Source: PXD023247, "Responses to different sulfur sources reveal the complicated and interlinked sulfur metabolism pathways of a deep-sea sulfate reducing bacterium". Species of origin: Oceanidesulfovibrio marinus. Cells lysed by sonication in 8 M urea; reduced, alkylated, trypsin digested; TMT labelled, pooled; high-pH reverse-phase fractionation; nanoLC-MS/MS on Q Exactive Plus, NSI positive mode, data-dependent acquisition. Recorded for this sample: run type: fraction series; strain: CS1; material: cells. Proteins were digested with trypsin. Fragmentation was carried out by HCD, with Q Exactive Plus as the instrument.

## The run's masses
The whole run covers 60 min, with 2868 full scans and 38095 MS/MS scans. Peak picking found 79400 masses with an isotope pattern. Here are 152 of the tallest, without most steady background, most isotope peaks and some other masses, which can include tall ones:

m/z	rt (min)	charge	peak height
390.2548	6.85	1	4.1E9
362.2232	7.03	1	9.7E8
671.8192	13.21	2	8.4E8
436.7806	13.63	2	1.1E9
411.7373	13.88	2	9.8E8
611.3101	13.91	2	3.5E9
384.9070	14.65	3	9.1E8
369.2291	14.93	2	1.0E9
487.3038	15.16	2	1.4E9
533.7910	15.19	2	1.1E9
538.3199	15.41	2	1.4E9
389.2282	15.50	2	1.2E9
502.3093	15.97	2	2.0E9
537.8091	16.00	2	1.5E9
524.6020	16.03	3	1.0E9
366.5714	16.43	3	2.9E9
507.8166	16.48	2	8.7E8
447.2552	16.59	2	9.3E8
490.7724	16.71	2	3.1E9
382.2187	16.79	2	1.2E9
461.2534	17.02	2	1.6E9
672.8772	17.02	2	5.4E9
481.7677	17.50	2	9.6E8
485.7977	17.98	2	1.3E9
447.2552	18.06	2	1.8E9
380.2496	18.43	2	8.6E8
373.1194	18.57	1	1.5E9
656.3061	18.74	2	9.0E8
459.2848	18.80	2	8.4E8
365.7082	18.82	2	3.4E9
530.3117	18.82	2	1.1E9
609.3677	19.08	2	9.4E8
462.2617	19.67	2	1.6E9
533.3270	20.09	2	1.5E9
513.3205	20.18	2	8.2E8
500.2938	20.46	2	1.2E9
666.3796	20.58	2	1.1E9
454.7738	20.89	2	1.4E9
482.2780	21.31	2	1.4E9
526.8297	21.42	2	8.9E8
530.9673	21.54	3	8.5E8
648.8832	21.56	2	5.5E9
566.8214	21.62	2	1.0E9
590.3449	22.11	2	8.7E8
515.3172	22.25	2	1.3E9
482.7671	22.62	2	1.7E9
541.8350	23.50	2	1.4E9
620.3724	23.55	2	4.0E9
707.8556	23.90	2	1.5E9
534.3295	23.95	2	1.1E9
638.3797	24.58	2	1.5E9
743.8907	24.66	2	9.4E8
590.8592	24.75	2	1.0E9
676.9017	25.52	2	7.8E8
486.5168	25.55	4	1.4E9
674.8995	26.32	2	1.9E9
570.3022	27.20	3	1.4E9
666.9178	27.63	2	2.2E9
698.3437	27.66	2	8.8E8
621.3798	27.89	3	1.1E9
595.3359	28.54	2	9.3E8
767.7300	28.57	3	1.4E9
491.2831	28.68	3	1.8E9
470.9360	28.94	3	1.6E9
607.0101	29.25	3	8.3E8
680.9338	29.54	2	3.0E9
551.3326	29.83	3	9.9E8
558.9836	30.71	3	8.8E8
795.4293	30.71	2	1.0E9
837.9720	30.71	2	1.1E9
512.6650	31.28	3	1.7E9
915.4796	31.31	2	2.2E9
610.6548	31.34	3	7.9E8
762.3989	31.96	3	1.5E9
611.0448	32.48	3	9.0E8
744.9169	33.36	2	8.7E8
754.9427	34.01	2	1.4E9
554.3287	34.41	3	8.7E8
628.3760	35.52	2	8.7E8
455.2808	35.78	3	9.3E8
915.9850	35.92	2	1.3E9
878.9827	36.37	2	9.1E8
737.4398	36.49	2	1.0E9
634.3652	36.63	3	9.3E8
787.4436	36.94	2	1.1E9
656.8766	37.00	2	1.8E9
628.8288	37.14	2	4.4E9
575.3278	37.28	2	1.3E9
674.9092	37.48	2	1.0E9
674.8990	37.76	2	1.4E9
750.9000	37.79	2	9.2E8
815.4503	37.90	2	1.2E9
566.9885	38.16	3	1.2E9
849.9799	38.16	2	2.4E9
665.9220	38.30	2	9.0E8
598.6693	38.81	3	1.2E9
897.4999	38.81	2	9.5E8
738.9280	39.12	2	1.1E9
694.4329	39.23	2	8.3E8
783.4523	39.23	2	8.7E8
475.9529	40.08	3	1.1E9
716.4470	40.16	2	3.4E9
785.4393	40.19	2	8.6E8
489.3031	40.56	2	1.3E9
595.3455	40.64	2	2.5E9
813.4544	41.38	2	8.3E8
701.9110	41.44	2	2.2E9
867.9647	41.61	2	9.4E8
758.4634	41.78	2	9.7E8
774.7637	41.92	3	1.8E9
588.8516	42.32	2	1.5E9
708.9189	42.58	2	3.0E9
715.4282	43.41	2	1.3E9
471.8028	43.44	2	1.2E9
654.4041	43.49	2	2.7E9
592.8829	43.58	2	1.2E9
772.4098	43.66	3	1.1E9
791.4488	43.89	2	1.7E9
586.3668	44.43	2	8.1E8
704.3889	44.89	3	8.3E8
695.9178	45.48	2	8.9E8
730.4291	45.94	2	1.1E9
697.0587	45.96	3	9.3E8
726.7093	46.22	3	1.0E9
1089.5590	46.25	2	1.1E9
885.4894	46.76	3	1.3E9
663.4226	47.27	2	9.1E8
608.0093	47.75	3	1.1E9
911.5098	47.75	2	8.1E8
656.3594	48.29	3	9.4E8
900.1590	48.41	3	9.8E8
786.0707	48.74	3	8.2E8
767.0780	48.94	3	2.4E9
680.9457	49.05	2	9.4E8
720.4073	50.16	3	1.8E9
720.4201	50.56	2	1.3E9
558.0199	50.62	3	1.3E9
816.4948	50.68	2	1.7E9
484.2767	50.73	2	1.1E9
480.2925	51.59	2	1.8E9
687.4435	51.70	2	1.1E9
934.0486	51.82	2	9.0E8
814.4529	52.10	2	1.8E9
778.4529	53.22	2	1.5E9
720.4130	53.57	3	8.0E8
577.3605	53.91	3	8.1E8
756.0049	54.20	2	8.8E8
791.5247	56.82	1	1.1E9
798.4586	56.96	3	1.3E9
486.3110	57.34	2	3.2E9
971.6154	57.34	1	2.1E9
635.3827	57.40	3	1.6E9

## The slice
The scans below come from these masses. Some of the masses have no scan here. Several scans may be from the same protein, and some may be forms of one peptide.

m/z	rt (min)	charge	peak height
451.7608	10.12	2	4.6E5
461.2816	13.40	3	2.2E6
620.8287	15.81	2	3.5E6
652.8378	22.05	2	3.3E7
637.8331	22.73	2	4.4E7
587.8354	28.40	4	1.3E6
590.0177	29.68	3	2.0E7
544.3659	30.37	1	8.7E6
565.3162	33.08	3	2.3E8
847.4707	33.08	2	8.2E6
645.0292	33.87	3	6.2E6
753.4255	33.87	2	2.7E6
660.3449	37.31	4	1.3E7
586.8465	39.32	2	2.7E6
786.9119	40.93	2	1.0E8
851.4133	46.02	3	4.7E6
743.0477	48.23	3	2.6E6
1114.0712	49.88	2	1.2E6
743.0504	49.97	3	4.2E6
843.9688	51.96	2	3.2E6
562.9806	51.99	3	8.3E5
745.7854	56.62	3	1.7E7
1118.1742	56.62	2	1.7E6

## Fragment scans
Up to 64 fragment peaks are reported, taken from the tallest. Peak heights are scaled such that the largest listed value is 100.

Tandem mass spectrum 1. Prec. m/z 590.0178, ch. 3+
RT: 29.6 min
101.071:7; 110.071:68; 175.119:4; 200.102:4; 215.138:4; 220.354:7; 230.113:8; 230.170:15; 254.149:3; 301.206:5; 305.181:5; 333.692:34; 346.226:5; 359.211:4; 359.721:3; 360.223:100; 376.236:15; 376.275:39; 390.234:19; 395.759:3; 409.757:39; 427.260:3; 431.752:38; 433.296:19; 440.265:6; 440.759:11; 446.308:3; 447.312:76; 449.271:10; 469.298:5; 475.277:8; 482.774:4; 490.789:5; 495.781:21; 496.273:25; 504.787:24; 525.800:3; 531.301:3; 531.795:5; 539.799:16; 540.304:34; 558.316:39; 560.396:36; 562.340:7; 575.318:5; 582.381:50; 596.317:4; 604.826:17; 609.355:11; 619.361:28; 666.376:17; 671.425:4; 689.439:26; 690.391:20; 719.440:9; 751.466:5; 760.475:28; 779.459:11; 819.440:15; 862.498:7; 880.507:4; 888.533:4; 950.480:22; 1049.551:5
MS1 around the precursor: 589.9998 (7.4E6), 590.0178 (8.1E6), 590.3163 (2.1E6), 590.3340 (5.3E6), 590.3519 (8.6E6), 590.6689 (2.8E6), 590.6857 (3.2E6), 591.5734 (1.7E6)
Suggested sequence: [+229.1629]-EHLGLTQAEIAK[+229.1629] (0.99)
Ion assignments: y2 at 447.312; H immonium at 110.071; y1 at 376.275; b6-H2O²⁺ at 431.752; y3 at 560.396; b8²⁺ at 540.304; b4²⁺ at 333.692; y5 at 760.475; y4 at 689.439; b2 at 496.273; b7²⁺ at 504.787; b7-H2O²⁺ at 495.781; b5²⁺ at 390.234; b4 at 666.376; b9²⁺ at 604.826; whole tag at 230.170; b6²⁺ at 440.759; b5 at 779.459; b3 at 609.355; int(TQ) at 230.113; Q immonium at 101.071; b6-H2O at 862.498; b3²⁺ at 305.181; b8-NH3²⁺ at 531.795; a5 at 751.466; b1 at 359.211; b6 at 880.507; y6 at 888.533; int(LT) at 215.138; y4-H2O at 671.425; int(QA) at 200.102; b9-NH3²⁺ at 596.317; b8-H2O²⁺ at 531.301
Looks chimeric with: [+229.1629]-APALHVMEAGEGK[+229.1629] (3+), giving y2 at 433.296; b3 at 469.298; y3 at 562.340; b4 at 582.381; y4 at 619.361; b5 at 719.440; y6 at 819.440; y7 at 950.480; y8 at 1049.551

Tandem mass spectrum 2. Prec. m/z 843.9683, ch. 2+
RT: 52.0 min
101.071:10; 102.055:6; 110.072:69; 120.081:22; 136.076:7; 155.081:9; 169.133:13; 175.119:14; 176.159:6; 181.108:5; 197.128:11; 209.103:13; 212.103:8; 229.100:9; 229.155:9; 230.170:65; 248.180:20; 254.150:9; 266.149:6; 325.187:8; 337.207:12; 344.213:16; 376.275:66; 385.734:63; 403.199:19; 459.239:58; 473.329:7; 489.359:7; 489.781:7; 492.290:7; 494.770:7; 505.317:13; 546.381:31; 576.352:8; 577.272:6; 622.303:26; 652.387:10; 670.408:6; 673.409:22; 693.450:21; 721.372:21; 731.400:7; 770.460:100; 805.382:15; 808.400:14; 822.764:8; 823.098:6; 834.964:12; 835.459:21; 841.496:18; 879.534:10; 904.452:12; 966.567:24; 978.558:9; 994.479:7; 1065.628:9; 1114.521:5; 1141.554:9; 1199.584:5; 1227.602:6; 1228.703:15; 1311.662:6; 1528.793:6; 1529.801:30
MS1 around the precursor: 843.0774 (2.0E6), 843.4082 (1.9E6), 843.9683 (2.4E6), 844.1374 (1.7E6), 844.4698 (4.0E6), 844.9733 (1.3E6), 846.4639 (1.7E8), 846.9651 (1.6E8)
Suggested sequence: [+229.1629]-NDYVSWFGLK[+229.1629] (0.99)
Ion assignments: y1 at 376.275; whole tag at 230.170; b2 at 459.239; y3 at 546.381; b3 at 622.303; y6 at 966.567; F immonium at 120.081; precursor-NH3²⁺ at 835.459; y4 at 693.450; b4 at 721.372; b1 at 344.213; y8 at 1228.703; b5 at 808.400; precursor-H2O²⁺ at 834.964; y5 at 879.534; y7 at 1065.628; b7 at 1141.554; Y immonium at 136.076; b6 at 994.479; y2 at 489.359; b9 at 1311.662

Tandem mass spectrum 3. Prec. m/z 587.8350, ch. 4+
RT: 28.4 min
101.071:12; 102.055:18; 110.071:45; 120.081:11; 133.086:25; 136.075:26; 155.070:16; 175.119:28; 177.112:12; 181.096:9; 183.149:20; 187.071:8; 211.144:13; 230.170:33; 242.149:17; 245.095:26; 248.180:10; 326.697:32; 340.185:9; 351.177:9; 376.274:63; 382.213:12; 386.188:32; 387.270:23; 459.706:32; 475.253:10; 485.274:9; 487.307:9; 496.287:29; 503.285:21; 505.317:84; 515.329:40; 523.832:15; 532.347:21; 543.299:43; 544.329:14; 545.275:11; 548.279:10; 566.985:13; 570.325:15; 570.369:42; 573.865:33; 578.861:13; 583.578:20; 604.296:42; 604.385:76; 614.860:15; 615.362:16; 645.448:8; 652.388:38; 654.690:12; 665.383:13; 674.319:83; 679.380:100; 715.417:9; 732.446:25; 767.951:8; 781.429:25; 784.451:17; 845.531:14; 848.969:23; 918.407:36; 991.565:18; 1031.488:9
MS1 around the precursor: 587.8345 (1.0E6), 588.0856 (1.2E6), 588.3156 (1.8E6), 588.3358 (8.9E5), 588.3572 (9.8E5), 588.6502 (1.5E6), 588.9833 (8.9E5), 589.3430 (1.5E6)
Suggested sequence: [+229.1629]-MNEPIK[+229.1629]GEPIEHQVLR (0.99)
Ion assignments: b8²⁺ at 679.380; H immonium at 110.071; b3 at 604.296; y4 at 515.329; y5 at 652.388; whole tag at 230.170; y5²⁺ at 326.697; y8²⁺ at 496.287; y1 at 175.119; y6 at 781.429; b11²⁺ at 848.969; y3 at 387.270; precursor-NH3⁴⁺ at 583.578; E immonium at 102.055; y8 at 991.565; b10²⁺ at 784.451; b7²⁺ iso1 at 615.362; b7²⁺ at 614.860; int(K[+229.1629]GE) at 544.329; b13³⁺ at 654.690; Q immonium at 101.071; y6-H2O²⁺ at 382.213; b2 at 475.253; int(EPI) at 340.185; y11²⁺ at 767.951
Looks chimeric with: [+229.1629]-EGEEPM[+15.9949]LQVEK[+229.1629] (3+), giving y1 at 376.274; y2 at 505.317; b3 at 545.275; y3 at 604.385; b4 at 674.319; y4 at 732.446; y5 at 845.531; b6 at 918.407; b7 at 1031.488

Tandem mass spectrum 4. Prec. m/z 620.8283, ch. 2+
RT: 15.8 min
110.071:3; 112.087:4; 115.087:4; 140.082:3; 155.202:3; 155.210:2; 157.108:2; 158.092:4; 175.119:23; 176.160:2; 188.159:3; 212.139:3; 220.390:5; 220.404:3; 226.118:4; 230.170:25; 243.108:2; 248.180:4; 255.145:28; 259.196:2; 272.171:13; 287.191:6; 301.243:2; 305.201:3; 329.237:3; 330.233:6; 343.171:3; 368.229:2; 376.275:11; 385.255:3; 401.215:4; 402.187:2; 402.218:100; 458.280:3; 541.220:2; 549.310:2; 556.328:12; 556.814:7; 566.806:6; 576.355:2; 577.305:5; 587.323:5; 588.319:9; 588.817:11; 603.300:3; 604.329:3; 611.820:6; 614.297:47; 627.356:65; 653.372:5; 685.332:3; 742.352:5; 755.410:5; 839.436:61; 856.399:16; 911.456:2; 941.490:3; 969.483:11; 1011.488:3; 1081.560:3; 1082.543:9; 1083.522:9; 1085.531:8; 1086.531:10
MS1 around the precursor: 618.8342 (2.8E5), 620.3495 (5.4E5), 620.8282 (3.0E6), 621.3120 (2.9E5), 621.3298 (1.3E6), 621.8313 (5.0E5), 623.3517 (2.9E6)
Suggested sequence: [+229.1629]-GDPDAGNLPR (0.99)
Ion assignments: b2 at 402.218; y6 at 627.356; y8 at 839.436; b4 at 614.297; y2-NH3 at 255.145; whole tag at 230.170; y1 at 175.119; b7 at 856.399; y2 at 272.171; b8 at 969.483; precursor-H2O²⁺ at 611.820; b1 at 287.191; b6 at 742.352; y1-NH3 at 158.092; R-NH3 immonium at 112.087; a8 at 941.490; y3 at 385.255; b5 at 685.332; int(AGN) at 243.108; y3-NH3 at 368.229; y1-H2O at 157.108; a1 at 259.196

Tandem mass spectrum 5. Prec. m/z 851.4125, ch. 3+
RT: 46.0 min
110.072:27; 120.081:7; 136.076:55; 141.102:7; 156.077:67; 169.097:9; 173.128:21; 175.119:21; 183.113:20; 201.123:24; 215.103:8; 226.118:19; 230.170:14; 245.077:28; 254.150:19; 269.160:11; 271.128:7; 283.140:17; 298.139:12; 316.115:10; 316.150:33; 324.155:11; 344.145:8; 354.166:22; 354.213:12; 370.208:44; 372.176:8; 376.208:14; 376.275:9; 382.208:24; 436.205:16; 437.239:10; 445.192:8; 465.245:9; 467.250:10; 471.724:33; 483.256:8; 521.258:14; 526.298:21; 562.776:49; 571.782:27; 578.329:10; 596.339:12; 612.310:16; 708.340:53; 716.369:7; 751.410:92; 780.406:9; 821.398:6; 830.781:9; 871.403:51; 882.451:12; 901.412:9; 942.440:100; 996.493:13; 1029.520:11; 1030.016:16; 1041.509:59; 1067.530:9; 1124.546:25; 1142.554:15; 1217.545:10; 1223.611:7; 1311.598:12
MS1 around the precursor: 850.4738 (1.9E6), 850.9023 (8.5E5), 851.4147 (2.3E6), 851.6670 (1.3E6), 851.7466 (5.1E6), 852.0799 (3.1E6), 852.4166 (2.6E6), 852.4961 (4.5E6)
Suggested sequence: [+229.1629]-SFEDYAVTVDEANMPQGVTLH (0.99)
Ion assignments: b6 at 942.440; y7 at 751.410; y1 at 156.077; b7 at 1041.509; Y immonium at 136.076; b4 at 708.340; b5 at 871.403; y3 at 370.208; int(TVD) at 316.150; int(ED) at 245.077; H immonium at 110.072; b8-H2O at 1124.546; int(PQGV) at 382.208; int(VT) at 201.123; y5 at 526.298; int(VT-CO) at 173.128; int(VT-H2O) at 183.113; int(PQ) at 226.118; int(PQG) at 283.140; b8 at 1142.554; y7²⁺ at 376.208; whole tag at 230.170; y9 at 996.493; y12 at 1311.598; y8 at 882.451; int(PQGVTL) at 596.339; int(TVD-H2O) at 298.139; y2 at 269.160; int(DEA) at 316.115; y10 at 1067.530; int(VDE) at 344.145; int(VD) at 215.103; int(TVDE) at 445.192; int(PQGVT) at 483.256; F immonium at 120.081; b9-H2O at 1223.611

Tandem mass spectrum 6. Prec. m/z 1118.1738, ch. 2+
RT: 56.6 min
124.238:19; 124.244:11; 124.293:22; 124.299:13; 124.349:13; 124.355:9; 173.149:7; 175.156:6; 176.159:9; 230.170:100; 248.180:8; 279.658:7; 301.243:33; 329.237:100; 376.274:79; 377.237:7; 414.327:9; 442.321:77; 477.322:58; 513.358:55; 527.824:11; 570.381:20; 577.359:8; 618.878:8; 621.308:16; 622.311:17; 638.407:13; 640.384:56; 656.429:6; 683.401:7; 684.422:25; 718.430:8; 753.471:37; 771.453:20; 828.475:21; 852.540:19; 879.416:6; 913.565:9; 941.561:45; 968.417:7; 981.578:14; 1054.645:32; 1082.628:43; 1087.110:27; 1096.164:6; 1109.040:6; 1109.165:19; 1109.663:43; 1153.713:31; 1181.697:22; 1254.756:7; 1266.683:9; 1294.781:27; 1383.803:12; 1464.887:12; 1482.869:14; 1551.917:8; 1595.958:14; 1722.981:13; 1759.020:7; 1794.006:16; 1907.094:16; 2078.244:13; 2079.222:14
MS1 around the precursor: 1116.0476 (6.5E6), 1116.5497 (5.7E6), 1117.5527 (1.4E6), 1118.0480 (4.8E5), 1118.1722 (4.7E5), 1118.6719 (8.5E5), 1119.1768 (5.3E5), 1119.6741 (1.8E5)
Suggested sequence: [+229.1629]-VIAGNSGILVTEVLYTK[+229.1629] (0.99)
Ion assignments: whole tag at 230.170; b1 at 329.237; y1 at 376.274; b2 at 442.321; y2 at 477.322; y3 at 640.384; b3 at 513.358; b8 at 941.561; y7 at 1082.628; precursor-NH3²⁺ at 1109.663; y4 at 753.471; a1 at 301.243; b9 at 1054.645; b10 at 1153.713; y9 at 1294.781; b5 at 684.422; y8 at 1181.697; b7 at 828.475; b4 at 570.381; b6 at 771.453; precursor-H2O²⁺ at 1109.165; y5 at 852.540; y15 at 1794.006; y16 at 1907.094; y6 at 981.578; b13 at 1482.869; b14 at 1595.958; y14 at 1722.981; y11 at 1464.887; b12 at 1383.803; a8 at 913.565; a2 at 414.327; y12 at 1551.917; b15 at 1759.020; b11 at 1254.756; a5 at 656.429

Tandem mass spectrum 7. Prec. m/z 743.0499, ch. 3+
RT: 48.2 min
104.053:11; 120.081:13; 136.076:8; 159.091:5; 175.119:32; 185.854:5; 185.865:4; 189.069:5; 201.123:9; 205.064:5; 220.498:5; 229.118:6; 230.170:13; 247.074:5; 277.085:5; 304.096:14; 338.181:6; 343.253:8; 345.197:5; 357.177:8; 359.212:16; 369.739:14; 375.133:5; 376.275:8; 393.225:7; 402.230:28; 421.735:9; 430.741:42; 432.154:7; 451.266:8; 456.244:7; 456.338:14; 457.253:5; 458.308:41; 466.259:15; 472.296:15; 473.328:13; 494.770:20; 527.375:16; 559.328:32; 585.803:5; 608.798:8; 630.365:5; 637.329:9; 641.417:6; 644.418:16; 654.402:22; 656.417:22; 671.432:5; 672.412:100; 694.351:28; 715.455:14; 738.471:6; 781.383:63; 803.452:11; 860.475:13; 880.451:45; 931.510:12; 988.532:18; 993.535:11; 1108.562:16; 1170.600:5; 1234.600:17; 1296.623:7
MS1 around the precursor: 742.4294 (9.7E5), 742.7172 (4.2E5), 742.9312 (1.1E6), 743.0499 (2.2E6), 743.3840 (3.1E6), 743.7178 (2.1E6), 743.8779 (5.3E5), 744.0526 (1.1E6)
Suggested sequence: [+229.1629]-LLAEM[+15.9949]GAGMDIVSGGELYR (0.99)
Ion assignments: y7 at 781.383; y8 at 880.451; y1 at 175.119; y6 at 694.351; b4 at 656.417; b8 at 988.532; b10 at 1234.600; b3 at 527.375; y10 at 1108.562; b2 at 456.338; int(GMD) at 304.096; b6 at 860.475; whole tag at 230.170; b7 at 931.510; M immonium at 104.053; b5 at 803.452; y9 at 993.535; y5 at 637.329; b1 at 343.253; y3 at 451.266; int(GGEL) at 357.177; Y immonium at 136.076; y12 at 1296.623; y2 at 338.181; b10-CH4SO at 1170.600; int(AGMD) at 375.133

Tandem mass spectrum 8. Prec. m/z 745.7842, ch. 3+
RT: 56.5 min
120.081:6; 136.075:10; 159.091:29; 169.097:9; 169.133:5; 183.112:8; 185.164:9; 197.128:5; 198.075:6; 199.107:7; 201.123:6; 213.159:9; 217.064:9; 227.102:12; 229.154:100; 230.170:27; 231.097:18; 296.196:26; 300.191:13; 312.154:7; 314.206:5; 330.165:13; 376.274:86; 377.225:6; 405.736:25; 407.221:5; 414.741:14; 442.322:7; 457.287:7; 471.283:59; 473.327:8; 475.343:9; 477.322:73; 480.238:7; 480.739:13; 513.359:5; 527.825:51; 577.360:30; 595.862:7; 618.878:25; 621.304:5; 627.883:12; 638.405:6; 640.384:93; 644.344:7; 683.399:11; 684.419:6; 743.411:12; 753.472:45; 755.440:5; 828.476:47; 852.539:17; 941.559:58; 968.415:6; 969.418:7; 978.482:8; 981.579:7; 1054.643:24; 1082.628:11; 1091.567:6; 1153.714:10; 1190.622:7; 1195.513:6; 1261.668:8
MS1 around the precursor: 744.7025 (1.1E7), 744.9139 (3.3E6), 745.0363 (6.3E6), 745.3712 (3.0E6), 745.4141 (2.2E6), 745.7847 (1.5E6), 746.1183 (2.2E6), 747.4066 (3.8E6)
Same neutral mass as scan 6, in a different charge state and at about the same time. Recurring here: scan 6's b10, y1, y2, y3, y4, y5, y6 and y7.
Suggested sequence: [+229.1629]-VIAGNSGILVTEVLYTK[+229.1629] (0.99)
Ion assignments: y3 at 640.384; y1 at 376.274; y2 at 477.322; b8 at 941.559; b7 at 828.476; y4 at 753.472; whole tag at 230.170; int(LVT-H2O) at 296.196; b9 at 1054.643; int(TE) at 231.097; y5 at 852.539; int(VTE) at 330.165; y7 at 1082.628; Y immonium at 136.075; b10 at 1153.714; int(LV-CO) at 185.164; int(LV) at 213.159; int(VT-H2O) at 183.112; int(VTE-H2O) at 312.154; b2 at 442.322; y6 at 981.579; int(VT) at 201.123; b5 at 684.419; b3 at 513.359; int(LVT) at 314.206

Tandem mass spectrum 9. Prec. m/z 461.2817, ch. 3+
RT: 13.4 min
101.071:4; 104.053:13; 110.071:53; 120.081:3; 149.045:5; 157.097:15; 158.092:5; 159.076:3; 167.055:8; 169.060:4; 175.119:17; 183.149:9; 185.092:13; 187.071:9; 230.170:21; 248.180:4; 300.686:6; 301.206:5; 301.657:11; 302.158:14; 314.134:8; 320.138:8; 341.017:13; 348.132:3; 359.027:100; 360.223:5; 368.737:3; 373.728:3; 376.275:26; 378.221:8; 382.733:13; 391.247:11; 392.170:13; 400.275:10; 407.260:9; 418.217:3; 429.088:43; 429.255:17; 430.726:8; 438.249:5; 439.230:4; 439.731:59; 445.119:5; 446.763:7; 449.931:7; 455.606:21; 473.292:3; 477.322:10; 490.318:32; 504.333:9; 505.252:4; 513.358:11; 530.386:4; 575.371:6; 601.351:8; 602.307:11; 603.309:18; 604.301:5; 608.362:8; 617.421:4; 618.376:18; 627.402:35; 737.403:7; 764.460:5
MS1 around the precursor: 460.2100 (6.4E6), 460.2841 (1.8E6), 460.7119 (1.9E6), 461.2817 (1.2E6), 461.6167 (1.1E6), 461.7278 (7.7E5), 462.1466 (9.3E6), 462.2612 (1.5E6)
Suggested sequence: [+229.1629]-AVLNHQNK[+229.1629] (0.99)
Ion assignments: H immonium at 110.071; b4 at 627.402; y2 at 490.318; y1 at 376.275; whole tag at 230.170; precursor-NH3³⁺ at 455.606; y3 at 618.376; b5²⁺ at 382.733; b3 at 513.358; b2 at 400.275; y3-NH3 at 601.351; y4²⁺ at 378.221; b6²⁺ at 446.763; b1 at 301.206; b5 at 764.460; b6-NH3²⁺ at 438.249; Q immonium at 101.071; y2-NH3 at 473.292; b5-H2O²⁺ at 373.728

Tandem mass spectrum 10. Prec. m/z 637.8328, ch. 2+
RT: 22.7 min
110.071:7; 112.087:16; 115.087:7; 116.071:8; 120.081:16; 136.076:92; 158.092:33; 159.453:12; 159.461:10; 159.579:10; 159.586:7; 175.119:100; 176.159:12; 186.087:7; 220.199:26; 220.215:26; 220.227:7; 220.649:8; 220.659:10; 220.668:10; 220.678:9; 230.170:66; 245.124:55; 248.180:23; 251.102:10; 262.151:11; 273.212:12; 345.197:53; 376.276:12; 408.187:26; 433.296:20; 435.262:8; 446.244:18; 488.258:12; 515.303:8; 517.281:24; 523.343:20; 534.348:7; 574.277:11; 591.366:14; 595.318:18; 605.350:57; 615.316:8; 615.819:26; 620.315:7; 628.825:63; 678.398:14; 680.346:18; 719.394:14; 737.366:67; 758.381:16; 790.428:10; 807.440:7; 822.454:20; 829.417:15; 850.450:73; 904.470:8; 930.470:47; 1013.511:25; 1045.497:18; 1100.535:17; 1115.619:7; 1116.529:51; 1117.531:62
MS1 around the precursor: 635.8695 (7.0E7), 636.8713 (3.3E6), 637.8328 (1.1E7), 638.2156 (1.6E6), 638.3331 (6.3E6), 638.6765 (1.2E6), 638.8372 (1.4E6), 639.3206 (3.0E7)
Suggested sequence: [+229.1629]-DTAYGLYSR (0.99)
Ion assignments: y1 at 175.119; Y immonium at 136.076; b6 at 850.450; b5 at 737.366; whole tag at 230.170; precursor-H2O²⁺ at 628.825; y2-NH3 at 245.124; b1 at 345.197; y8 at 930.470; y1-NH3 at 158.092; y3-NH3 at 408.187; b7 at 1013.511; b3 at 517.281; a6 at 822.454; b4 at 680.346; b2 at 446.244; y5 at 595.318; b8 at 1100.535; y6 at 758.381; R-NH3 immonium at 112.087; y7 at 829.417; y2 at 262.151; int(YS) at 251.102

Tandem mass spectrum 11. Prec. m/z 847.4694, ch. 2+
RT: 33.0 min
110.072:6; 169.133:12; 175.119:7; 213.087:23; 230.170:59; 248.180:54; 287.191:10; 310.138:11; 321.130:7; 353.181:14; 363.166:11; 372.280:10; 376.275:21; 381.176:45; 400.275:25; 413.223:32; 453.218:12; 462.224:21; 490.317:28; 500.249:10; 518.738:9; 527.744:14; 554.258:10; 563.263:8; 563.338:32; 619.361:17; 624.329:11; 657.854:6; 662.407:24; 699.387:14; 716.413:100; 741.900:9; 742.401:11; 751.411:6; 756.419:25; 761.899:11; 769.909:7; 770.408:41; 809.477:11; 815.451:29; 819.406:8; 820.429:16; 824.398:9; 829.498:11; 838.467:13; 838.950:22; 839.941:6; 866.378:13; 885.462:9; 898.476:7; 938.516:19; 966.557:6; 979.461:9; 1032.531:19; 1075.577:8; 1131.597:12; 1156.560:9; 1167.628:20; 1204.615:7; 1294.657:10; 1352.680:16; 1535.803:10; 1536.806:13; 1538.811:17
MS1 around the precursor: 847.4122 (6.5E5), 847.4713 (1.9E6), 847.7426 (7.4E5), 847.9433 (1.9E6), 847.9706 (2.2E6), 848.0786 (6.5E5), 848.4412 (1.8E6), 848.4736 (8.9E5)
Suggested sequence: [+229.1629]-GLYVFEHENK[+229.1629] (0.99)
Ion assignments: whole tag at 230.170; b3 at 563.338; y2 at 490.317; y4 at 756.419; b2 at 400.275; b4 at 662.407; precursor-NH3²⁺ at 838.950; y1 at 376.275; b6 at 938.516; y6 at 1032.531; y3 at 619.361; precursor-H2O²⁺ at 838.467; y7 at 1131.597; b5 at 809.477; b1 at 287.191; a2 at 372.280; y8 at 1294.657; y5 at 885.462; b7 at 1075.577; b8 at 1204.615; H immonium at 110.072

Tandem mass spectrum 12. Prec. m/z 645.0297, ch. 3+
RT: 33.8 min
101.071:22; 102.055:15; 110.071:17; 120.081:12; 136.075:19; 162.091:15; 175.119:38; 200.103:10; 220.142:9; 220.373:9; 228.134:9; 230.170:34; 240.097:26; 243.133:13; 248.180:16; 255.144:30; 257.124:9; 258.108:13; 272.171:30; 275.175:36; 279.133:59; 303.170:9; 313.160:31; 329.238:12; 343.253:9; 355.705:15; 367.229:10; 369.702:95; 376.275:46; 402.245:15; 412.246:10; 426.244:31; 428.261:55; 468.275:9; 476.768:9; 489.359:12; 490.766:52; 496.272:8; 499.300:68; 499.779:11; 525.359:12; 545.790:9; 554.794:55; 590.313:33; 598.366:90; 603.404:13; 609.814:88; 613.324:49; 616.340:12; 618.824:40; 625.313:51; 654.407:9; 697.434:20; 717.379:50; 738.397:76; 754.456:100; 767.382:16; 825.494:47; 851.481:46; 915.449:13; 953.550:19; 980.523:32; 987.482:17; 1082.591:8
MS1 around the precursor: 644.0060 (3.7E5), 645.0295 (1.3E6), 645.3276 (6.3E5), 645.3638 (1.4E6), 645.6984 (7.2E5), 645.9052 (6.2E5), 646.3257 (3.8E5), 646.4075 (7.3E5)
Suggested sequence: [+229.1629]-HEELLEQAGVVAGVPR (0.99)
Ion assignments: y8 at 754.456; b4²⁺ at 369.702; y6 at 598.366; b9-H2O²⁺ at 609.814; b4 at 738.397; y5 at 499.300; y4 at 428.261; b7²⁺ at 554.794; b6²⁺ at 490.766; b3 at 625.313; y9 at 825.494; b5 at 851.481; b9²⁺ at 618.824; y1 at 175.119; whole tag at 230.170; b8²⁺ at 590.313; b6 at 980.523; b3²⁺ at 313.160; b5²⁺ at 426.244; y2 at 272.171; y2-NH3 at 255.144; int(EQ-H2O) at 240.097; Q immonium at 101.071; y7 at 697.434; y10 at 953.550; H immonium at 110.071; E immonium at 102.055; int(EQ) at 258.108; int(EL) at 243.133; int(QA) at 200.103; b1 at 367.229; b7-H2O²⁺ at 545.790; int(QAG) at 257.124; int(AGV) at 228.134; a2 at 468.275; b2 at 496.272; y11 at 1082.591

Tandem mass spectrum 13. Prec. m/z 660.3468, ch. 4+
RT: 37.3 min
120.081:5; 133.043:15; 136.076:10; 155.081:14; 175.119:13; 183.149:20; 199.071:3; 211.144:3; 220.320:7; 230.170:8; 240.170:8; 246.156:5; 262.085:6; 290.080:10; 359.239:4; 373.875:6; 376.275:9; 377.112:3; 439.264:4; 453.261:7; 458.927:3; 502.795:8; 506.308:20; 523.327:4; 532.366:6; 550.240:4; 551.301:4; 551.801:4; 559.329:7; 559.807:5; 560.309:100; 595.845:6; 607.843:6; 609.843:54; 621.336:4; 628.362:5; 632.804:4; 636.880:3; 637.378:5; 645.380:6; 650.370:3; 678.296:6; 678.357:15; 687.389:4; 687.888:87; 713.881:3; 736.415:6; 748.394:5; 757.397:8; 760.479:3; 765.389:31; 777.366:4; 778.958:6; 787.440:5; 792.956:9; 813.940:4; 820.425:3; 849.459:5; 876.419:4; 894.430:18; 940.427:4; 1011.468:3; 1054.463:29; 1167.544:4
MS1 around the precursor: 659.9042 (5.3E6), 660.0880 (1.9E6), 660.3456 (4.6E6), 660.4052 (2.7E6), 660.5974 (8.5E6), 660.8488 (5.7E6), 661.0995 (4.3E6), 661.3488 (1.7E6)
Suggested sequence: [+229.1629]-GRPEHVVDVVGPIC[+57.0215]ESGDFLAR (0.99)
Ion assignments: b8²⁺ at 560.309; b11²⁺ at 687.888; b9²⁺ at 609.843; y7 at 765.389; y9 at 1054.463; y4 at 506.308; int(PI-CO) at 183.149; y8 at 894.430; y6 at 678.357; C(cam) immonium at 133.043; int(GP) at 155.081; y1 at 175.119; int(C[+57.0215]E) at 290.080; b13²⁺ at 792.956; whole tag at 230.170; b7²⁺ at 502.795; b6²⁺ at 453.261; b8³⁺ at 373.875; b12²⁺ at 736.415; int(C[+57.0215]E-CO) at 262.085; y2 at 246.156; F immonium at 120.081; b8-H2O²⁺ iso1 at 551.801; y3 at 359.239; y5 at 621.336; y11²⁺ at 632.804; b8-H2O²⁺ at 551.301; y10 at 1167.544; y8-H2O at 876.419; b11³⁺ at 458.927; int(PI) at 211.144; b10-H2O²⁺ at 650.370; int(C[+57.0215]ES) at 377.112

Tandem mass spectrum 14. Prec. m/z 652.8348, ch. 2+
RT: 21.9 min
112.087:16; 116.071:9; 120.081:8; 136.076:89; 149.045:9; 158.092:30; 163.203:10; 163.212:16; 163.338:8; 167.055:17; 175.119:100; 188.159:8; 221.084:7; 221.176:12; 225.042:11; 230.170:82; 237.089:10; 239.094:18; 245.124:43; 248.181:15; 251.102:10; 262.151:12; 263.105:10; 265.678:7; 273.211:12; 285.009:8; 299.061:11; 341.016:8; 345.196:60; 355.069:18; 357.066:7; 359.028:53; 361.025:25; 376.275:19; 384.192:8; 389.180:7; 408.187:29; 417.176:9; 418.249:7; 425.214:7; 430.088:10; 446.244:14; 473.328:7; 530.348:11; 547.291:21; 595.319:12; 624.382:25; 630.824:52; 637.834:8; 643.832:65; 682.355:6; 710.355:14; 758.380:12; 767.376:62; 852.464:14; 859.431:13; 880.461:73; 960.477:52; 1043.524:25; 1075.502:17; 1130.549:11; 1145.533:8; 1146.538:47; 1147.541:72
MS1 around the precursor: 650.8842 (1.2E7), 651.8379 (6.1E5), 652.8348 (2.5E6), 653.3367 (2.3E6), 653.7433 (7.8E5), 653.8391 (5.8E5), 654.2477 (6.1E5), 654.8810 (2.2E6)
Suggested sequence: [+229.1629]-DTTYGLYSR (0.90)
Ion assignments: y1 at 175.119; Y immonium at 136.076; whole tag at 230.170; b6 at 880.461; precursor-H2O²⁺ at 643.832; b5 at 767.376; b1 at 345.196; y8 at 960.477; y2-NH3 at 245.124; y1-NH3 at 158.092; y3-NH3 at 408.187; b7 at 1043.524; b3 at 547.291; R-NH3 immonium at 112.087; b2 at 446.244; b4 at 710.355; a6 at 852.464; y7 at 859.431; y5 at 595.319; y6 at 758.380; y2 at 262.151; b8 at 1130.549; int(YS) at 251.102; y3 at 425.214; a2 at 418.249

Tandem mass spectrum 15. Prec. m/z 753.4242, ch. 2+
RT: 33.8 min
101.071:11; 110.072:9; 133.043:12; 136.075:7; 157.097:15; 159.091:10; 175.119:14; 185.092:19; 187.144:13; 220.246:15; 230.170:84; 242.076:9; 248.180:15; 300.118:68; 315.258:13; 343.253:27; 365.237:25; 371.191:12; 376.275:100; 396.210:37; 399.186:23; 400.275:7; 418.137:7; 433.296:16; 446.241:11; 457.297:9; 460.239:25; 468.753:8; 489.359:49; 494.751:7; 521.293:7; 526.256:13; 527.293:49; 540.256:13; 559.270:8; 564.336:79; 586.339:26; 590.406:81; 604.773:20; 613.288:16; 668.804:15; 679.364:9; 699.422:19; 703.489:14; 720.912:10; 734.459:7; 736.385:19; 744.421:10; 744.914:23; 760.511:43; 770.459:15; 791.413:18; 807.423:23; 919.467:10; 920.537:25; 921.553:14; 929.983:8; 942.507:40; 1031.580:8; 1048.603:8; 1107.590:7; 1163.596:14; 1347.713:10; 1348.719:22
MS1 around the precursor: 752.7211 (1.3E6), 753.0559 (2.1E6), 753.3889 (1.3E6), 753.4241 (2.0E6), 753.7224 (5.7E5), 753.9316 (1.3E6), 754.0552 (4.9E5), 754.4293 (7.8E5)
Suggested sequence: [+229.1629]-INEIAGN[+0.9840]MGK[+229.1629] (0.99)
Ion assignments: y1 at 376.275; whole tag at 230.170; y3 at 564.336; b7 at 942.507; b1 at 343.253; b3 at 586.339; precursor-NH3²⁺ at 744.914; y6 at 807.423; y5 at 736.385; b4 at 699.422; y2 at 433.296; b5 at 770.459; y9 at 1163.596; a1 at 315.258; int(EIAG) at 371.191; precursor-H2O²⁺ at 744.421; b2 at 457.297; y4 at 679.364

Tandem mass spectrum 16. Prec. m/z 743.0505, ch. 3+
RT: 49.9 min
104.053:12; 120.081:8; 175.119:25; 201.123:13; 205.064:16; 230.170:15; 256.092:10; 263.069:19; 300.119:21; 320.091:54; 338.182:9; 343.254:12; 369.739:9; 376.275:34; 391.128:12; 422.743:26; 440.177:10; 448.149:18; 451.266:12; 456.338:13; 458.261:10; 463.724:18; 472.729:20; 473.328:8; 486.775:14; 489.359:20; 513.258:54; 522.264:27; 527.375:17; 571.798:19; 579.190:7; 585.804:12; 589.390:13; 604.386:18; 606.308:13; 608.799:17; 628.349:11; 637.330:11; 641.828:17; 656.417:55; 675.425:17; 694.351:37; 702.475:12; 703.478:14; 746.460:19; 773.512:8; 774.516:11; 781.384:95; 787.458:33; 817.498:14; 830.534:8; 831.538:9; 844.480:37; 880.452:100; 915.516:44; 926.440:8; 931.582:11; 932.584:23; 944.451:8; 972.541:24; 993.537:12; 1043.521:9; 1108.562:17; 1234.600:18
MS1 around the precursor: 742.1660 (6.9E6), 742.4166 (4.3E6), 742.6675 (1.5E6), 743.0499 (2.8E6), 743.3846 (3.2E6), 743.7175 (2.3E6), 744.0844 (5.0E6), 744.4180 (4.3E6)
Same precursor as scan 7, but 2 min later. A modification may sit on another residue here, which would move the fragments between the two sites. Recurring here: that scan's y2, y3, y5, y6, y7, y8, y9 and y10.
Suggested sequence: [+229.1629]-LLAEMGAGM[+15.9949]DIVSGGELYR (0.99)
Ion assignments: y8 at 880.452; y7 at 781.384; b4 at 656.417; int(GM[+15.9949]D) at 320.091; b7 at 915.516; b6 at 844.480; y6 at 694.351; b5 at 787.458; y1 at 175.119; b8 at 972.541; int(M[+15.9949]D) at 263.069; b10 at 1234.600; b3 at 527.375; y10 at 1108.562; int(GM[+15.9949]) at 205.064; whole tag at 230.170; b2 at 456.338; y9 at 993.537; y3 at 451.266; M immonium at 104.053; int(AGM[+15.9949]D) at 391.128; b1 at 343.254; y5 at 637.330; y2 at 338.182

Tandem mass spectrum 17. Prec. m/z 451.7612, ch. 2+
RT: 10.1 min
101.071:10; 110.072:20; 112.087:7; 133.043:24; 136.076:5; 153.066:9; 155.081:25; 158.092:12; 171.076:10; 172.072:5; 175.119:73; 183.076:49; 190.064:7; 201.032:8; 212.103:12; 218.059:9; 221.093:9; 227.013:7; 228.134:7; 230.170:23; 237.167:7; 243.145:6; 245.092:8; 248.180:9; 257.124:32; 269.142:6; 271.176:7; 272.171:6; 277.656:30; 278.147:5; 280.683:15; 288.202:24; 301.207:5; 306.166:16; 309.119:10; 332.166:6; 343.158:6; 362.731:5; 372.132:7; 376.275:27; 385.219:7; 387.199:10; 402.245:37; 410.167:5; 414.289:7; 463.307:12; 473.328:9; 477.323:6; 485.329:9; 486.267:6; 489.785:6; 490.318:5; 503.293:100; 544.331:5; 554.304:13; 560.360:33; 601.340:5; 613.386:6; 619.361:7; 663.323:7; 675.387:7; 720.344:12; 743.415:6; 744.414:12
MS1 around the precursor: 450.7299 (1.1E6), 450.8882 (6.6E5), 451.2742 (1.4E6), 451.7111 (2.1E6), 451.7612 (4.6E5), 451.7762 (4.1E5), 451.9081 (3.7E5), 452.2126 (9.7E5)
Suggested sequence: AGVDPSK[+229.1629] (0.45)
Ion assignments: y3 at 560.360; y1 at 376.275; whole tag at 230.170; y2 at 463.307; a2 at 101.071; b3 at 228.134; y4 at 675.387; b4 at 343.158

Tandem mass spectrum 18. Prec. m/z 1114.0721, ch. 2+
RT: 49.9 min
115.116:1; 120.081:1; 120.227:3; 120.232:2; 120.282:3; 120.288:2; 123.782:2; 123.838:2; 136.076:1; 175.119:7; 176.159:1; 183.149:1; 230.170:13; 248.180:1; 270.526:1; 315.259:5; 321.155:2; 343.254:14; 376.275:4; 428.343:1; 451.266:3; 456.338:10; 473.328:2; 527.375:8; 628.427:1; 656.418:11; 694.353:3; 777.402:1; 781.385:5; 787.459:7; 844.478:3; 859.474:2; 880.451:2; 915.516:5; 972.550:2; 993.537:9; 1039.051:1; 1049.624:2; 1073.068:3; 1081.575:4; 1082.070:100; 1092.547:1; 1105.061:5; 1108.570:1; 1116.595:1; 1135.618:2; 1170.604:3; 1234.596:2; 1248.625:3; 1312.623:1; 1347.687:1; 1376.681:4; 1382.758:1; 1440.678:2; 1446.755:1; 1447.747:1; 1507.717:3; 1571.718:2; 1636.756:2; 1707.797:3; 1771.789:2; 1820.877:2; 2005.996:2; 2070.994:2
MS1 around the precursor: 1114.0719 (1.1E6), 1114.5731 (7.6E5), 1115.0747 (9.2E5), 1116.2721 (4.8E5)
Same neutral mass as scan 16, in a different charge state and at about the same time. Shared peaks include scan 16's b10, y1, y3, y6, y7, y8, y9 and y10.
Suggested sequence: [+229.1629]-LLAEMGAGM[+15.9949]DIVSGGELYR (0.99)
Ion assignments: precursor-CH4SO²⁺ at 1082.070; b1 at 343.254; whole tag at 230.170; b4 at 656.418; b2 at 456.338; y9 at 993.537; b3 at 527.375; y1 at 175.119; b5 at 787.459; y7 at 781.385; b7 at 915.516; a1 at 315.259; precursor-H2O²⁺ at 1105.061; y14-CH4SO at 1376.681; y3 at 451.266; b6 at 844.478; y17-CH4SO at 1707.797; b10-CH4SO at 1170.604; y6 at 694.353; y15-CH4SO at 1507.717; y12-CH4SO at 1248.625; y16-CH4SO at 1636.756; y15 at 1571.718; y8 at 880.451; y18-CH4SO at 1820.877; y17 at 1771.789; y14 at 1440.678; b10 at 1234.596; y2-NH3 at 321.155; b12 iso1 at 1447.747; y10 at 1108.570; b12 at 1446.755; a2 at 428.343; a4 at 628.427; y12 at 1312.623; b11 at 1347.687; Y immonium at 136.076; b12-CH4SO at 1382.758

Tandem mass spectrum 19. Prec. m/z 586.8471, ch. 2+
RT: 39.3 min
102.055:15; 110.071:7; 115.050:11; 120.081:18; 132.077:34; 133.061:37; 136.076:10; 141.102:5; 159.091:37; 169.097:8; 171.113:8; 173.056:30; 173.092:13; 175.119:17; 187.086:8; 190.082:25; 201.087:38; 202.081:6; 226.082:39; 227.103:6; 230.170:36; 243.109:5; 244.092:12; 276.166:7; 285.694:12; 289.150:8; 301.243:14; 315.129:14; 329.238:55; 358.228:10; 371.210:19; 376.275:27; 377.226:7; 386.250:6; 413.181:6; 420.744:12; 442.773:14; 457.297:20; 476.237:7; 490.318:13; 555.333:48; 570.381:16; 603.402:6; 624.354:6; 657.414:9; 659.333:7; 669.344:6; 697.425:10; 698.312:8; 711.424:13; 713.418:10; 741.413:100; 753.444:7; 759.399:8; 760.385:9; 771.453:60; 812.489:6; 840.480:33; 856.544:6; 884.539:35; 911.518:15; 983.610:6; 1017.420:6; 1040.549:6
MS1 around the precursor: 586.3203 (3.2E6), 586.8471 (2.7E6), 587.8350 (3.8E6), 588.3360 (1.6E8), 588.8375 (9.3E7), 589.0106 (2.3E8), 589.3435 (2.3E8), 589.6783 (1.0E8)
Suggested sequence: [+229.1629]-QVLSNLVGN (0.99)
Ion assignments: b5 at 771.453; y1 at 133.061; whole tag at 230.170; b6 at 884.539; y2-NH3 at 173.056; y2 at 190.082; b2 at 457.297; b3 at 570.381; y1-H2O at 115.050; b1 at 358.228; b4 at 657.414; y3 at 289.150; b5-H2O at 753.444; b7 at 983.610; a6 at 856.544

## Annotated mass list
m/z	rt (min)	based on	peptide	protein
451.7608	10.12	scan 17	AGVDPSK[+229.1629] (only a guess)	lysA, if the peptide is right
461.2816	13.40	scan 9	[+229.1629]-AVLNHQNK[+229.1629]	cas7c
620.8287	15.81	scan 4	[+229.1629]-GDPDAGNLPR	cas7c
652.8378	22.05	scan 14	[+229.1629]-DTTYGLYSR	a variant or close relative of Autotransporter domain-containing protein (A0ABX6NLI6)
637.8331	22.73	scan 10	[+229.1629]-DTAYGLYSR	Autotransporter domain-containing protein (A0ABX6NLI6)
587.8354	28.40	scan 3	[+229.1629]-MNEPIK[+229.1629]GEPIEHQVLR	Transcriptional regulator (A0A6P1ZJ02)
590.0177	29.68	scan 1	[+229.1629]-EHLGLTQAEIAK[+229.1629]	a variant or close relative of Transcriptional regulator (A0A6P1ZJ02)
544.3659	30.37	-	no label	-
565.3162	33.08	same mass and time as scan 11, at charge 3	[+229.1629]-GLYVFEHENK[+229.1629]	cas7c
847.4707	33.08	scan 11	[+229.1629]-GLYVFEHENK[+229.1629]	cas7c
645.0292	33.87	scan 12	[+229.1629]-HEELLEQAGVVAGVPR	histidine kinase (A0ABX6NGT2)
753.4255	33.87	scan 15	[+229.1629]-INEIAGN[+0.9840]MGK[+229.1629]	lysA
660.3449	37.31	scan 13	[+229.1629]-GRPEHVVDVVGPIC[+57.0215]ESGDFLAR	lysA
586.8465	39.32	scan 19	[+229.1629]-QVLSNLVGN	histidine kinase (A0ABX6NGT2)
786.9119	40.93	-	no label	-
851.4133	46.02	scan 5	[+229.1629]-SFEDYAVTVDEANMPQGVTLH	cas7c
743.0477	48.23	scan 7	[+229.1629]-LLAEM[+15.9949]GAGMDIVSGGELYR	lysA
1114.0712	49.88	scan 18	[+229.1629]-LLAEMGAGM[+15.9949]DIVSGGELYR	lysA
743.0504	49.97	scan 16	[+229.1629]-LLAEMGAGM[+15.9949]DIVSGGELYR	lysA
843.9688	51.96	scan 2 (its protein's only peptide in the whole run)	[+229.1629]-NDYVSWFGLK[+229.1629]	Tetratricopeptide repeat-containing protein (A0A6P1ZDR7) (rests on one peptide)
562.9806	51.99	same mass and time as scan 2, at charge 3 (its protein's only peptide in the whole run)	[+229.1629]-NDYVSWFGLK[+229.1629]	Tetratricopeptide repeat-containing protein (A0A6P1ZDR7) (rests on one peptide)
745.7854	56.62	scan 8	[+229.1629]-VIAGNSGILVTEVLYTK[+229.1629]	lysA
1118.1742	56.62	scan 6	[+229.1629]-VIAGNSGILVTEVLYTK[+229.1629]	lysA

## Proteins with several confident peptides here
- Scans 1 and 3: 2 peptides of Transcriptional regulator (DQK91_08735, A0A6P1ZJ02) or of its close relatives.
- Scans 4, 5, 9 and 11: 4 peptides of Type I-C CRISPR-associated protein Cas7/Csd2 (cas7c, A0ABX6NI78). These scans cover residues 23-32, 73-80, 229-238 and 265-285 of its 288 residues.
- Scans 6, 7, 8, 13, 15, 16 and 18: 4 peptides of Diaminopimelate decarboxylase (lysA, A0ABX6NBZ9). These scans cover residues 70-88, 133-142, 277-293 and 329-350 of its 418 residues. Scan 17 may belong here too.
- Scans 10 and 14: 2 peptides of Autotransporter domain-containing protein (E8L03_19150, A0ABX6NLI6) or of its close relatives.
- Scans 12 and 19: 2 peptides of histidine kinase (E8L03_10560, A0ABX6NGT2). These scans cover residues 415-430 and 620-628 of its 743 residues.